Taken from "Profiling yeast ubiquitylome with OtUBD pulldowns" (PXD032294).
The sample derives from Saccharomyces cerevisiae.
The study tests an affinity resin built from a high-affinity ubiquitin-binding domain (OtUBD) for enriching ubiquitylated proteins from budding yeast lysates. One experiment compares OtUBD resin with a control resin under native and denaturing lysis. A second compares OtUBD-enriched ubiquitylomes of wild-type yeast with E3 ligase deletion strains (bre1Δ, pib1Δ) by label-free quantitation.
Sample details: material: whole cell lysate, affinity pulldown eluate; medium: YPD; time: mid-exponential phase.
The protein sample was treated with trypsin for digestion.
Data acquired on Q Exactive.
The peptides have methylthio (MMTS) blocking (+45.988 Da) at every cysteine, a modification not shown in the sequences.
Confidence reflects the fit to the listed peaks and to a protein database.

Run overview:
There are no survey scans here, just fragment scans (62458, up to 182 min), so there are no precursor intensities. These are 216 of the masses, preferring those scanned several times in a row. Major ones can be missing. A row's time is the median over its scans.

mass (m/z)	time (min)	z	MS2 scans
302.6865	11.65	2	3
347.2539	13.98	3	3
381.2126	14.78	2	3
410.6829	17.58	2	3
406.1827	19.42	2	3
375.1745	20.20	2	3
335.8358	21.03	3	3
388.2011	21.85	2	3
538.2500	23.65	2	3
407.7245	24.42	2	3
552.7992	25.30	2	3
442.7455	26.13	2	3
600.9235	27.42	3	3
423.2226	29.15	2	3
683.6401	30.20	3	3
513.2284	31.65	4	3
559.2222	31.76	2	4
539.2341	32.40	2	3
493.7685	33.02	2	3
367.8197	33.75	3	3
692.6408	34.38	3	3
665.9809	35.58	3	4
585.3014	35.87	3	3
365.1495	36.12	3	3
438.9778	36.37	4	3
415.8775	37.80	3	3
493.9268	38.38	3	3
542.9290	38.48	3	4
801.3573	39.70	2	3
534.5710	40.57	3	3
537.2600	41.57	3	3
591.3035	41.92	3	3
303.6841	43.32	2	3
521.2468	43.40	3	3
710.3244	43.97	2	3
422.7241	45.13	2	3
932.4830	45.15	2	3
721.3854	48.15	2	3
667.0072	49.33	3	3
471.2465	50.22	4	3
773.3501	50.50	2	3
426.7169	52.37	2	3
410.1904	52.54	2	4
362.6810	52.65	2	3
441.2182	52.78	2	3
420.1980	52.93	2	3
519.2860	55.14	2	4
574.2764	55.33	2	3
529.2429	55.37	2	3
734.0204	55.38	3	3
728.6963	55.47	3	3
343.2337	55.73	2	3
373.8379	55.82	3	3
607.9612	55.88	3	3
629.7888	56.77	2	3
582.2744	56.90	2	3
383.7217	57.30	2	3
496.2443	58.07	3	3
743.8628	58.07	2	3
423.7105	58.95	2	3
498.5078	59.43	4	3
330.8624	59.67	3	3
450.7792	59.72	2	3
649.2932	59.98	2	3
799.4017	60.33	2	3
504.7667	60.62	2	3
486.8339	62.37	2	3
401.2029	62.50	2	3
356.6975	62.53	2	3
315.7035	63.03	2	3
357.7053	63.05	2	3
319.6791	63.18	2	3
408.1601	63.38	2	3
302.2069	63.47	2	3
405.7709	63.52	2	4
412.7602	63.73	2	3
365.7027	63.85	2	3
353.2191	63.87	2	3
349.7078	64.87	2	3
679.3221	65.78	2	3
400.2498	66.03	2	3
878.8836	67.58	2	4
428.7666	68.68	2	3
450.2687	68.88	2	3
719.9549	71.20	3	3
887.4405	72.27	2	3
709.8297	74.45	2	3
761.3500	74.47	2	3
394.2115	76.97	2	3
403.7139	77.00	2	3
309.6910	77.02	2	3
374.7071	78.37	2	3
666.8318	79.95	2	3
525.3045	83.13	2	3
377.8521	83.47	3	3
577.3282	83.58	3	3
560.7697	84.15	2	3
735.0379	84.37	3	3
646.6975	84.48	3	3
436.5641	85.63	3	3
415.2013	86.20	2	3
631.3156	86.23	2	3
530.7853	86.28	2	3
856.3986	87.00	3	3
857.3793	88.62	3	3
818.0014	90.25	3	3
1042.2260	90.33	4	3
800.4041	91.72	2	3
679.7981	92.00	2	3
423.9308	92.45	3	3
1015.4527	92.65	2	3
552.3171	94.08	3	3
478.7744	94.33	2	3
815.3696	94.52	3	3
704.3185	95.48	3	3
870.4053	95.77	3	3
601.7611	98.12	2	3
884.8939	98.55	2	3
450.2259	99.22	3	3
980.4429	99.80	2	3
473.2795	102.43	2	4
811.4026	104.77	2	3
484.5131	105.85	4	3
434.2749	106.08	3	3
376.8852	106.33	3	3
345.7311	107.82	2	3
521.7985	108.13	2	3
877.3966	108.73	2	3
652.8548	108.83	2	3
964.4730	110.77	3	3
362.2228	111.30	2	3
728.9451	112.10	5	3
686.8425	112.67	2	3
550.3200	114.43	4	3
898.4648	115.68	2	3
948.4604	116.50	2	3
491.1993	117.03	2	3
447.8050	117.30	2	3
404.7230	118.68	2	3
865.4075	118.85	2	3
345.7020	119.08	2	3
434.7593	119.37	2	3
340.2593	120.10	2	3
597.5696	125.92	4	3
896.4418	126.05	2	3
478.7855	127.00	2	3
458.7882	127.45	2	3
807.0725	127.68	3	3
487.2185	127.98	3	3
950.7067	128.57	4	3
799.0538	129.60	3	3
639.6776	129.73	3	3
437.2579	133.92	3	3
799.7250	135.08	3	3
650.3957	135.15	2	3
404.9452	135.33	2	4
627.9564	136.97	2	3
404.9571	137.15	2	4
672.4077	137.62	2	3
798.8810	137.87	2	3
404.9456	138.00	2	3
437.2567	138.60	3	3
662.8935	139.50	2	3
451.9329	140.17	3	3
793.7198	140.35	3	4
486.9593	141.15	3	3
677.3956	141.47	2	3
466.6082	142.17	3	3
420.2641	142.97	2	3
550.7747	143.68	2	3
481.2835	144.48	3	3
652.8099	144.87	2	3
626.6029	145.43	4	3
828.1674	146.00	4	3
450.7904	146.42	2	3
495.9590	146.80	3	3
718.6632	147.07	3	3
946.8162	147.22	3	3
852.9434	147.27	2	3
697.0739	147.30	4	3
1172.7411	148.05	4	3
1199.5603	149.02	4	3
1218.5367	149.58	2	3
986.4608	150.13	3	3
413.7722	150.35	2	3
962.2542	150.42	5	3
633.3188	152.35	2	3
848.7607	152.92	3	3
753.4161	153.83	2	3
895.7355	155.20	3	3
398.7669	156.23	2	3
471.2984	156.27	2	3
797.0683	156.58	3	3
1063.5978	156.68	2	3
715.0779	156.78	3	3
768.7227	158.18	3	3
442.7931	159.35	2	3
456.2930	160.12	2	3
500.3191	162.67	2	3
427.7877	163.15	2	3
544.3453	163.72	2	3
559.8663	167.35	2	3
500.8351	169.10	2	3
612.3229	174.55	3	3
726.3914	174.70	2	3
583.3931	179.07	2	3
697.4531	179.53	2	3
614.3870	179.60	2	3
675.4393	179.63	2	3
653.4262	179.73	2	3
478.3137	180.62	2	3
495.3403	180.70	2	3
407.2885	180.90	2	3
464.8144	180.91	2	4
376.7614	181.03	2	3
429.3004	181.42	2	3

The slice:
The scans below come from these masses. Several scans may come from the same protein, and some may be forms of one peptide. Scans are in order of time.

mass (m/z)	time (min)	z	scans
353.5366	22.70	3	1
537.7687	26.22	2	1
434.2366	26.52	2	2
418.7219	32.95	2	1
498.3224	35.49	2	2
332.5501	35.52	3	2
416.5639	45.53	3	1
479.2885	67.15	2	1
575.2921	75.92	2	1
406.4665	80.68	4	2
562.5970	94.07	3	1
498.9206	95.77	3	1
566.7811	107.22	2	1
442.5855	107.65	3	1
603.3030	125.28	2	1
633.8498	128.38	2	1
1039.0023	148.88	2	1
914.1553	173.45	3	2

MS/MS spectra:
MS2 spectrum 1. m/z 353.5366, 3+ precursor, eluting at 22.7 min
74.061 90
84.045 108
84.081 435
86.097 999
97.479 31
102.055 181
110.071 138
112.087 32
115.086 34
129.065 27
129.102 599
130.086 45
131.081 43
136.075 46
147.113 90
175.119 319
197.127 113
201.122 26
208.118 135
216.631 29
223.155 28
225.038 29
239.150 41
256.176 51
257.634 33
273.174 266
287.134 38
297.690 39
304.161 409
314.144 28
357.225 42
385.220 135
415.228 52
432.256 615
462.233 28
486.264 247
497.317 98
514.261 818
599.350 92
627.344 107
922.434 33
Ion assignments: y1 at 175.119; y2 at 304.161; y3 at 432.256; y3 2+ at 216.631; y4 2+ at 273.174; b2 at 256.176; b3 at 385.220; b4 at 514.261; b4 2+ at 257.634; b5 at 627.344; y2-NH3 at 287.134; y3-NH3 at 415.228; y3-NH3 2+ at 208.118; b2-NH3 at 239.150; a3 at 357.225; a4 at 486.264; a5 at 599.350; immonium E-H2O at 84.045; immonium K-NH3 at 84.081; immonium L/I at 86.097; immonium E at 102.055; immonium R-NH3 at 112.087
Proposed sequence: VREEIKER
Conf.: 0.99

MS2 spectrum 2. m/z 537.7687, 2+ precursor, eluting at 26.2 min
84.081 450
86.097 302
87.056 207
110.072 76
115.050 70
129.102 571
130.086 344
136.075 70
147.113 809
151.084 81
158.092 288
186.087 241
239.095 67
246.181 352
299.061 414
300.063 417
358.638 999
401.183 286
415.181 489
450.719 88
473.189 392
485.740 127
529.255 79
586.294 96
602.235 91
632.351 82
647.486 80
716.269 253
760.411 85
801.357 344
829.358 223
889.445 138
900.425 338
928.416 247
Ion assignments: none made
Proposed sequence: none found

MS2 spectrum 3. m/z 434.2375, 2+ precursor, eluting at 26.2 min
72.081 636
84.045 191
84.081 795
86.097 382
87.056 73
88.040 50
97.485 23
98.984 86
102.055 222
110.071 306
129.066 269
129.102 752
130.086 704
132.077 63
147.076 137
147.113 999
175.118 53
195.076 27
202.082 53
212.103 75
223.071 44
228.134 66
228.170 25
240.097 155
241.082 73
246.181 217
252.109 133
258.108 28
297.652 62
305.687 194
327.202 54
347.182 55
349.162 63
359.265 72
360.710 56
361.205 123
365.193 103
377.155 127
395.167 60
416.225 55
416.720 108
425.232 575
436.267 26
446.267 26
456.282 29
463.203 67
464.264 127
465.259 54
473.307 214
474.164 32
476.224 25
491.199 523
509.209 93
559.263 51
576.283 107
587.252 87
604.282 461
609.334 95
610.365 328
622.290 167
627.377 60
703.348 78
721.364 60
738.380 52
Ion assignments: y1 at 147.113; y2 at 246.181; y3 at 359.265; y4 at 473.307; y5 at 610.365; y5 2+ at 305.687; b2 at 258.108; b3 at 395.167; b4 at 509.209; b5 at 622.290; b6 at 721.364; y1-H2O at 129.102; y1-NH3 at 130.086; y2-H2O at 228.170; y4-NH3 at 456.282; y6-NH3 2+ at 361.205; b2-H2O at 240.097; b2-NH3 at 241.082; b3-H2O at 377.155; b4-H2O at 491.199; b5-H2O at 604.282; b6-H2O at 703.348; a1 at 102.055; prec-H2O 2+ at 425.232; internal NL at 228.134; internal HN at 252.109; internal NLV at 327.202; internal HNL at 365.193; internal HNLV at 464.264; immonium V at 72.081; immonium E-H2O at 84.045; immonium K-NH3 at 84.081; immonium L/I at 86.097; immonium N at 87.056; immonium H at 110.071
Proposed sequence: EQHNLVK
Conf.: 0.98

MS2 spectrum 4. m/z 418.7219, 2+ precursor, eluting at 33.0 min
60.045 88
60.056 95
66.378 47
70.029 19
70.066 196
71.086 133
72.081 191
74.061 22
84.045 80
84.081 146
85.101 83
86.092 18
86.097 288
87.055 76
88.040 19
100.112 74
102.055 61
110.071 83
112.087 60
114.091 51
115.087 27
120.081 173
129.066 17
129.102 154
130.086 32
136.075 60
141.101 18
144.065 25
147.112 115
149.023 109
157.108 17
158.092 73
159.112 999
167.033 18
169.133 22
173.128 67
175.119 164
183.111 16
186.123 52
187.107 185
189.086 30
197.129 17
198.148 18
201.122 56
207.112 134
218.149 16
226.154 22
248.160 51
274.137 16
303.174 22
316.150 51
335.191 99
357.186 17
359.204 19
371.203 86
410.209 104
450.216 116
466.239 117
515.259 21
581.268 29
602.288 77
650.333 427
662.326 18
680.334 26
Ion assignments: y1 at 147.112; y2 at 248.160; y3 at 335.191; y4 at 450.216; y6 at 650.333; b2 at 187.107; b3 at 274.137; y1-H2O at 129.102; y1-NH3 at 130.086; a1 at 60.045; a2 at 159.112; prec-NH3 2+ at 410.209; internal SI-CO at 173.128; internal SI-H2O at 183.111; internal ST at 189.086; internal SI at 201.122; internal SID at 316.150; immonium V at 72.081; immonium T at 74.061; immonium K-NH3 at 84.081; immonium L/I at 86.097; immonium D at 88.040
Proposed sequence: SVSIDSTK
Conf.: 0.99

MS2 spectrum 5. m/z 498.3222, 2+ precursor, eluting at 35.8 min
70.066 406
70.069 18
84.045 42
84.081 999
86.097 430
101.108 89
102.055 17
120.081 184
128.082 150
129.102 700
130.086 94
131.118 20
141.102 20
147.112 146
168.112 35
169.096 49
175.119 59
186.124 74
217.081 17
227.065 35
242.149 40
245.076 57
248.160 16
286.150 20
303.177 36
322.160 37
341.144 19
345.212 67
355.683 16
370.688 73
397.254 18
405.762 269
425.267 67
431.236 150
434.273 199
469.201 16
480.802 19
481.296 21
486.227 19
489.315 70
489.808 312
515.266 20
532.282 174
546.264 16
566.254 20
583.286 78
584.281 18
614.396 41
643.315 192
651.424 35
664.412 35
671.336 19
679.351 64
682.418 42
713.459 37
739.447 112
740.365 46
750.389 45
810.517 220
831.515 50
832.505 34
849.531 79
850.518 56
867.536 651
Ion assignments: y1 at 147.112; y2 at 248.160; y3 at 345.212; y5 at 614.396; y6 at 713.459; y7 at 810.517; y7 2+ at 405.762; y8 at 867.536; y8 2+ at 434.273; b2 at 186.124; b6 at 651.424; b8 at 849.531; b8 2+ at 425.267; y1-H2O at 129.102; y1-NH3 at 130.086; y8-NH3 at 850.518; b2-H2O at 168.112; b2-NH3 at 169.096; b8-H2O at 831.515; b8-NH3 at 832.505; a1 at 101.108; prec-H2O 2+ at 489.315; prec-NH3 2+ at 489.808; internal PVRLPT at 664.412; immonium P at 70.066; immonium K-NH3 at 84.081; immonium L/I at 86.097
Proposed sequence: KGPVRLPTK
Conf.: 0.99
Probably co-isolated: EDAFTQQR, charge 2, m/z 497.73; its peaks: y1 at 175.119; b2 at 245.076; y2 at 303.177; y3 at 431.236; y4 at 532.282; y5 at 679.351; y6 at 750.389

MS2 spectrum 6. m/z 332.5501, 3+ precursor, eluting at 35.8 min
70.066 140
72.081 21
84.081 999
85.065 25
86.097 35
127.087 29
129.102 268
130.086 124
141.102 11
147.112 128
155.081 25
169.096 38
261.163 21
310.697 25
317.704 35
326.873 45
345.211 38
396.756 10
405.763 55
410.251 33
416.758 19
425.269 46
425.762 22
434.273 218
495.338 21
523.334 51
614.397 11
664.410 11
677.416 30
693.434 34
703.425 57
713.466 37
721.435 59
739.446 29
The same neutral mass as scan 5, at another charge and at about the same time. The peaks in common include scan 5's b8 2+, y1, y3, y5, y6, y7 2+ and y8 2+.
Ion assignments: y1 at 147.112; y3 at 345.211; y5 at 614.397; y6 at 713.466; y7 2+ at 405.763; y8 2+ at 434.273; b8 2+ at 425.269; y1-H2O at 129.102; y1-NH3 at 130.086; y7-H2O 2+ at 396.756; y8-NH3 2+ at 425.762; b2-NH3 at 169.096; b5-NH3 2+ at 261.163; b6-NH3 2+ at 317.704; b8-NH3 2+ at 416.758; prec-NH3 3+ at 326.873; internal GPVR at 410.251; internal PVRLPT at 664.410; immonium P at 70.066; immonium V at 72.081; immonium K-NH3 at 84.081; immonium L/I at 86.097
Proposed sequence: KGPVRLPTK
Conf.: 0.99

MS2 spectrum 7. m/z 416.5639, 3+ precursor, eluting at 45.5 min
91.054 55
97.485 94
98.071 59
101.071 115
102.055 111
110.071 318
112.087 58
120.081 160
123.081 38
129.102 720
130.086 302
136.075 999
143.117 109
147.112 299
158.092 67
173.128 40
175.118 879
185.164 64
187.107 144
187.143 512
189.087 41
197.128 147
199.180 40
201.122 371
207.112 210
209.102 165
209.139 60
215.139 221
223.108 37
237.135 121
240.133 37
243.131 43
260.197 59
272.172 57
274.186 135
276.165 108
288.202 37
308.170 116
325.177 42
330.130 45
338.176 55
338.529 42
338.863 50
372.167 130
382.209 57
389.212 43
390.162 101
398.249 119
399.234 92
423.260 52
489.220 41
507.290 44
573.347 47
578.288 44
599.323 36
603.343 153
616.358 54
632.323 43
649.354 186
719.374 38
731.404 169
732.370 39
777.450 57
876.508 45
Ion assignments: y1 at 147.112; y2 at 260.197; y3 at 423.260; y5 at 649.354; y5 2+ at 325.177; y6 at 777.450; y7 at 876.508; y8 2+ at 507.290; y8 3+ at 338.529; b3 at 372.167; b5 at 599.323; y1-H2O at 129.102; y1-NH3 at 130.086; y5-NH3 at 632.323; a2 at 207.112; internal AHV at 308.170; internal PEY at 390.162; immonium E at 102.055; immonium H at 110.071; immonium Y at 136.075; y8 3+ iso1 at 338.863
Proposed sequence: YAHVKPEYLK
Conf.: 0.99

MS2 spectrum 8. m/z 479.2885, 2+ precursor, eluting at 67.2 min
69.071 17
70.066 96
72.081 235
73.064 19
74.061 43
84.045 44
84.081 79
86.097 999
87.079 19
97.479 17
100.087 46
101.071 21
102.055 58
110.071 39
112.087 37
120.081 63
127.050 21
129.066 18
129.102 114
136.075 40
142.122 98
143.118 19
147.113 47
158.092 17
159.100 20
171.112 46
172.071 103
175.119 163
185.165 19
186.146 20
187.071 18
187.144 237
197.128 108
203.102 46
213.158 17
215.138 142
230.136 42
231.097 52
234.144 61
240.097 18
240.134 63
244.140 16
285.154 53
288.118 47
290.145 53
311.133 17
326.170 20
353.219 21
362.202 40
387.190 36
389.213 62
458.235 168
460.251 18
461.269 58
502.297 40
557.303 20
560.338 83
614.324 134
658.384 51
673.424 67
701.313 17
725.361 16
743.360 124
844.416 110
Ion assignments: y1 at 147.113; y2 at 234.144; y3 at 362.202; y4 at 461.269; y5 at 560.338; y6 at 673.424; b2 at 172.071; b3 at 285.154; y1-H2O at 129.102; immonium V at 72.081; immonium Q-NH3 at 84.045; immonium K-NH3 at 84.081; immonium L/I at 86.097; immonium Q at 101.071
Proposed sequence: GNLLVVQSK
Conf.: 0.99

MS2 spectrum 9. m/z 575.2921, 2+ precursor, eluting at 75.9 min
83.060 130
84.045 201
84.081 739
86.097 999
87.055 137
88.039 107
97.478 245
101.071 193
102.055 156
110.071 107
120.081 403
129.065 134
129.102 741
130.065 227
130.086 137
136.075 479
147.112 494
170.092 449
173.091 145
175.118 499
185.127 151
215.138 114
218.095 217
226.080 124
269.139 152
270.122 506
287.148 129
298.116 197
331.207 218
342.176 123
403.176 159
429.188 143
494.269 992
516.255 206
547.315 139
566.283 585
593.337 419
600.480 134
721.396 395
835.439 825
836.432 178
Ion assignments: y1 at 175.118; y3 at 331.207; y4 at 494.269; y5 at 593.337; y6 at 721.396; y7 at 835.439; b3 at 429.188; b2-NH3 at 298.116; a1 at 101.071; a2 at 287.148; prec-H2O 2+ at 566.283; internal NQV at 342.176; immonium Q-NH3 at 84.045; immonium N at 87.055; immonium Y at 136.075
Proposed sequence: QWNQVYGVR
Conf.: 0.99

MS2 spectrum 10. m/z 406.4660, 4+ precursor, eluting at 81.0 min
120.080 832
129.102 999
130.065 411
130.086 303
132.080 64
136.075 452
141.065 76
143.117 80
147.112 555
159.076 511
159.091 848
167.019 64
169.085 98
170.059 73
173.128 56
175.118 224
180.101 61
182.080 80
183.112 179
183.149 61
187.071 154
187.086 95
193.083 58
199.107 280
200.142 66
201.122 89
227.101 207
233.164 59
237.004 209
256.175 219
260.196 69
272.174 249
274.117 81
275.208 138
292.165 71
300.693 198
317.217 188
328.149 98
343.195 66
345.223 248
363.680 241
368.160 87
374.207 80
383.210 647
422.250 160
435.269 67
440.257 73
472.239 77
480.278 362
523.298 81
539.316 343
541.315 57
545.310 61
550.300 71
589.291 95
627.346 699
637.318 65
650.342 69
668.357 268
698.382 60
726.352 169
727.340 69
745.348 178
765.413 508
Ion assignments: y1 at 147.112; y2 at 275.208; y4 at 539.316; y5 at 668.357; y6 at 765.413; y6 2+ at 383.210; b3 at 343.195; b4 at 472.239; b6 at 745.348; y1-H2O at 129.102; y1-NH3 at 130.086; y5-H2O at 650.342; y6-H2O 2+ at 374.207; b6-H2O at 727.340; internal PET at 328.149; immonium Y at 136.075; immonium W at 159.091
Proposed sequence: KVDESWLPETYKK
Conf.: 0.99

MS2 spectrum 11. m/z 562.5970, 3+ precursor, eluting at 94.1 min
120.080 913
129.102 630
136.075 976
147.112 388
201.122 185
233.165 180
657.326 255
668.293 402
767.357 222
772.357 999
Ion assignments: y1 at 147.112; y6 at 668.293; y7 at 767.357; b6 at 657.326; b7 at 772.357; y1-H2O at 129.102; y2-NH3 at 201.122; immonium F at 120.080; immonium Y at 136.075
Proposed sequence: NRADSLDFVDGYDAK
Conf.: 0.90

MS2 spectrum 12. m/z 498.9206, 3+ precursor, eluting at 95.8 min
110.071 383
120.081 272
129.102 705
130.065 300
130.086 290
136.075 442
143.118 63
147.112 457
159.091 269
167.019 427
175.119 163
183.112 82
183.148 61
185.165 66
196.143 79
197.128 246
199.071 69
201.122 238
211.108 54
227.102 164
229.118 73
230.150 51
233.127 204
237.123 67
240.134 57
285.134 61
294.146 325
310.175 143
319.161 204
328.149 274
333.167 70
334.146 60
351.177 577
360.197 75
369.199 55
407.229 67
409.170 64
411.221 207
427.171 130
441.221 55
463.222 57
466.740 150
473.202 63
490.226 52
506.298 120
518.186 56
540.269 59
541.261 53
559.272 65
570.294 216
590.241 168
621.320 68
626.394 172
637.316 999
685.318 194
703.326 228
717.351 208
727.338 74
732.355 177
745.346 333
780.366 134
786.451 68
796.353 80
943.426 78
Compared with scan 10, the neutral mass is about 128.09 Da lighter. Recurring here: that scan's b6 and y1. Shifted by that mass, divided by the ion's charge: scan 10's y4 to 411.221 (y3 here), y5 to 540.269 (y4 here), y6 to 637.316 (y5 here), y6 2+ to 319.161 (y5 2+ here).
Ion assignments: y1 at 147.112; y2 at 310.175; y3 at 411.221; y4 at 540.269; y5 at 637.316; y5 2+ at 319.161; b5 at 559.272; b6 at 745.346; y1-H2O at 129.102; y1-NH3 at 130.086; b5-H2O at 541.261; b6-H2O at 727.338; a6 at 717.351; internal PET at 328.149; internal DESW at 518.186; immonium Y at 136.075; immonium W at 159.091
Proposed sequence: KVDESWLPETYK
Conf.: 0.99

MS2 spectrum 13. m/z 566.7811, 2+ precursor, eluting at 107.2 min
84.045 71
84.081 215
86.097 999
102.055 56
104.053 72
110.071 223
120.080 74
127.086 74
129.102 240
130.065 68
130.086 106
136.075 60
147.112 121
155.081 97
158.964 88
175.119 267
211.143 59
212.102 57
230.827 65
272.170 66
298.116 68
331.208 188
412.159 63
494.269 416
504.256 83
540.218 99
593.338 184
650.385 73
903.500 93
Relative to scan 9, this peptide measures about 17.02 Da lighter. The peaks in common include scan 9's y1, y3, y4 and y5. Moved by the same mass: scan 9's b3 to 412.159.
Ion assignments: y1 at 175.119; y3 at 331.208; y4 at 494.269; y5 at 593.338; b2 at 298.116; b3 at 412.159; b4 at 540.218; a1 at 84.045; immonium Y at 136.075
Proposed sequence: [Gln->pyro-Glu]-QWNQVYGVR
Conf.: 0.99

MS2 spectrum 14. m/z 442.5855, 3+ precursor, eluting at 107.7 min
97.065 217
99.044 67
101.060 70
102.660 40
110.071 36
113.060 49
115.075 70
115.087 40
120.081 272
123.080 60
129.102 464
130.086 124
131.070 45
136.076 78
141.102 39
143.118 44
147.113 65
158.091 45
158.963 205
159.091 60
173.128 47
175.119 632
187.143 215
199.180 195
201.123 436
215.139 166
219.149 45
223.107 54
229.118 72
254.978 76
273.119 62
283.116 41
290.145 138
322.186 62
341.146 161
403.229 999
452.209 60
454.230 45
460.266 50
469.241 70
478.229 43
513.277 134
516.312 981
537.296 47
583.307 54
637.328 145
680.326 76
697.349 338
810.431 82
Ion assignments: y1 at 175.119; y2 at 290.145; y3 at 403.229; y4 at 516.312; b2 at 229.118; b5 at 583.307; b6 at 697.349; b7 at 810.431; y1-NH3 at 158.091; y2-NH3 at 273.119; b6-NH3 at 680.326; a2 at 201.123; internal PEN at 341.146; internal PENI at 454.230; internal KPEN at 469.241
Proposed sequence: DLKPENILLDR
Conf.: 0.99

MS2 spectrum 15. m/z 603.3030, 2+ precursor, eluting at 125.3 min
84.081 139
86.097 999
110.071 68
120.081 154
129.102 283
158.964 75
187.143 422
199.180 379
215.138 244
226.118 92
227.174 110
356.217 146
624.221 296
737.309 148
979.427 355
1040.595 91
Ion assignments: y5 at 624.221; y6 at 737.309; y8 at 979.427; b2 at 227.174; b3 at 356.217; a2 at 199.180; immonium L/I at 86.097
Proposed sequence: ILELIGECNR
Conf.: 0.90

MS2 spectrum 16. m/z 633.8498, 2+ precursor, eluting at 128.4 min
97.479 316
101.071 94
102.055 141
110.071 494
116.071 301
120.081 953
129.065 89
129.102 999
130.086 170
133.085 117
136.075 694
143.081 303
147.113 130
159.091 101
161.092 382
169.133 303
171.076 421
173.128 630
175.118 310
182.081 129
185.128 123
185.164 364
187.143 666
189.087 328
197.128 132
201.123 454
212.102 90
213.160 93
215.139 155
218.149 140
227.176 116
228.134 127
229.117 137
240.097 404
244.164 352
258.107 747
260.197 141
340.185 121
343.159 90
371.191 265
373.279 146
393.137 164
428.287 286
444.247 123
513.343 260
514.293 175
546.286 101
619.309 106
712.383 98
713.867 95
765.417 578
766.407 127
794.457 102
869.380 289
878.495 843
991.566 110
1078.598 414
Ion assignments: y1 at 147.113; y2 at 260.197; y3 at 373.279; y6 at 765.417; y7 at 878.495; y8 at 991.566; y9 at 1078.598; b2 at 189.087; y1-H2O at 129.102; y1-NH3 at 130.086; b2-H2O at 171.076; b3-H2O at 258.107; b4-H2O at 371.191; a2 at 161.092; internal LND at 343.159; internal NDY at 393.137; immonium Y at 136.075
Proposed sequence: STSLLNDYLLK
Conf.: 0.99

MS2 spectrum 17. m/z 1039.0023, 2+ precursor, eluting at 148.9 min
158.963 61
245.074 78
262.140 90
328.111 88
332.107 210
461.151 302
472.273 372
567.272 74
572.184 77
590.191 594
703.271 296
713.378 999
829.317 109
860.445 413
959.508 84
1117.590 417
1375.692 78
Ion assignments: y2 at 262.140; y4 at 472.273; y7 at 713.378; y8 at 860.445; y9 at 959.508; y11 at 1117.590; b4 at 461.151; b5 at 590.191; b6 at 703.271; b3-H2O at 328.111; b5-H2O at 572.184; b8-H2O at 829.317; internal ED at 245.074; internal SED at 332.107; internal PGSPID at 567.272
Proposed sequence: [Acetyl]-SSEDELGSIGTVFPGSPIDK
Conf.: 0.90

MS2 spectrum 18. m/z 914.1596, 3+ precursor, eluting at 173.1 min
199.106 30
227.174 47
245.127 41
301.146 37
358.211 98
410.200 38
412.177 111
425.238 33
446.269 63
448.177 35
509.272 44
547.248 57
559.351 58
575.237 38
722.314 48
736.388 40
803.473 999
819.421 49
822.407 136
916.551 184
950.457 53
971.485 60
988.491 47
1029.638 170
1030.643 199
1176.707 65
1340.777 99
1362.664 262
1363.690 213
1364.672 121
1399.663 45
Ion assignments: y4 at 446.269; y5 at 559.351; y7 at 803.473; y8 at 916.551; y9 at 1029.638; y10 at 1176.707; b4 at 448.177; b5 at 547.248; b9 at 988.491; b13 at 1399.663; y2-NH3 at 245.127; b9-NH3 at 971.485; internal LI at 227.174; internal IPF at 358.211; internal PEGQ at 412.177; internal PEGQY at 575.237; internal PEGQYF at 722.314; y9 iso1 at 1030.643
Proposed sequence: FGQDVTLNLPEGQYFLIPFLLASR picked at isotope +2
Conf.: 0.90

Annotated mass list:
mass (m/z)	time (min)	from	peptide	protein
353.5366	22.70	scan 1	VREEIKER	UBP15
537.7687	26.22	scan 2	unassigned	-
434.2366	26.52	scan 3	EQHNLVK	RPS20
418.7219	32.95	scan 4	SVSIDSTK	NSG2
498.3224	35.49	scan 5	KGPVRLPTK	RPS20
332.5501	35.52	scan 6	KGPVRLPTK	RPS20
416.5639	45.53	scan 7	YAHVKPEYLK	UBP15
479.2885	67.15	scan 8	GNLLVVQSK	PRM5
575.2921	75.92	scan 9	QWNQVYGVR	ALG9
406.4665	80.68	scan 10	KVDESWLPETYKK	IRC22
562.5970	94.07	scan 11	NRADSLDFVDGYDAK	NMD5
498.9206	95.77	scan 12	KVDESWLPETYK	IRC22
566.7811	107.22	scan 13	[Gln->pyro-Glu]-QWNQVYGVR	ALG9
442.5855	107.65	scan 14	DLKPENILLDR	TPK2
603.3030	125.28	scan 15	ILELIGECNR	NMD5
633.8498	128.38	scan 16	STSLLNDYLLK	UBP15
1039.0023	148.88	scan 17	[Acetyl]-SSEDELGSIGTVFPGSPIDK	UBP15
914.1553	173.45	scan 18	FGQDVTLNLPEGQYFLIPFLLASR picked at isotope +2	IRC22

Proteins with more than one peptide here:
- Scans 1, 7, 16 and 17: 4 peptides of Ubiquitin carboxyl-terminal hydrolase 15 (UBP15, P50101). These scans cover residues 2-21, 559-566, 923-932 and 946-956 of its 1230 residues.
- Scans 3, 5 and 6: 2 peptides of Small ribosomal subunit protein uS10 (RPS20, P38701). These scans cover residues 46-61 of its 121 residues.
- Scans 10, 12 and 18: 3 peptides of Increased recombination centers protein 22 (IRC22, P40006). These scans cover residues 126-149 and 213-225 of its 225 residues.
- Scans 11 and 15: 2 peptides of Nonsense-mediated mRNA decay protein 5 (NMD5, P46970). These scans cover residues 715-724 and 973-987 of its 1048 residues.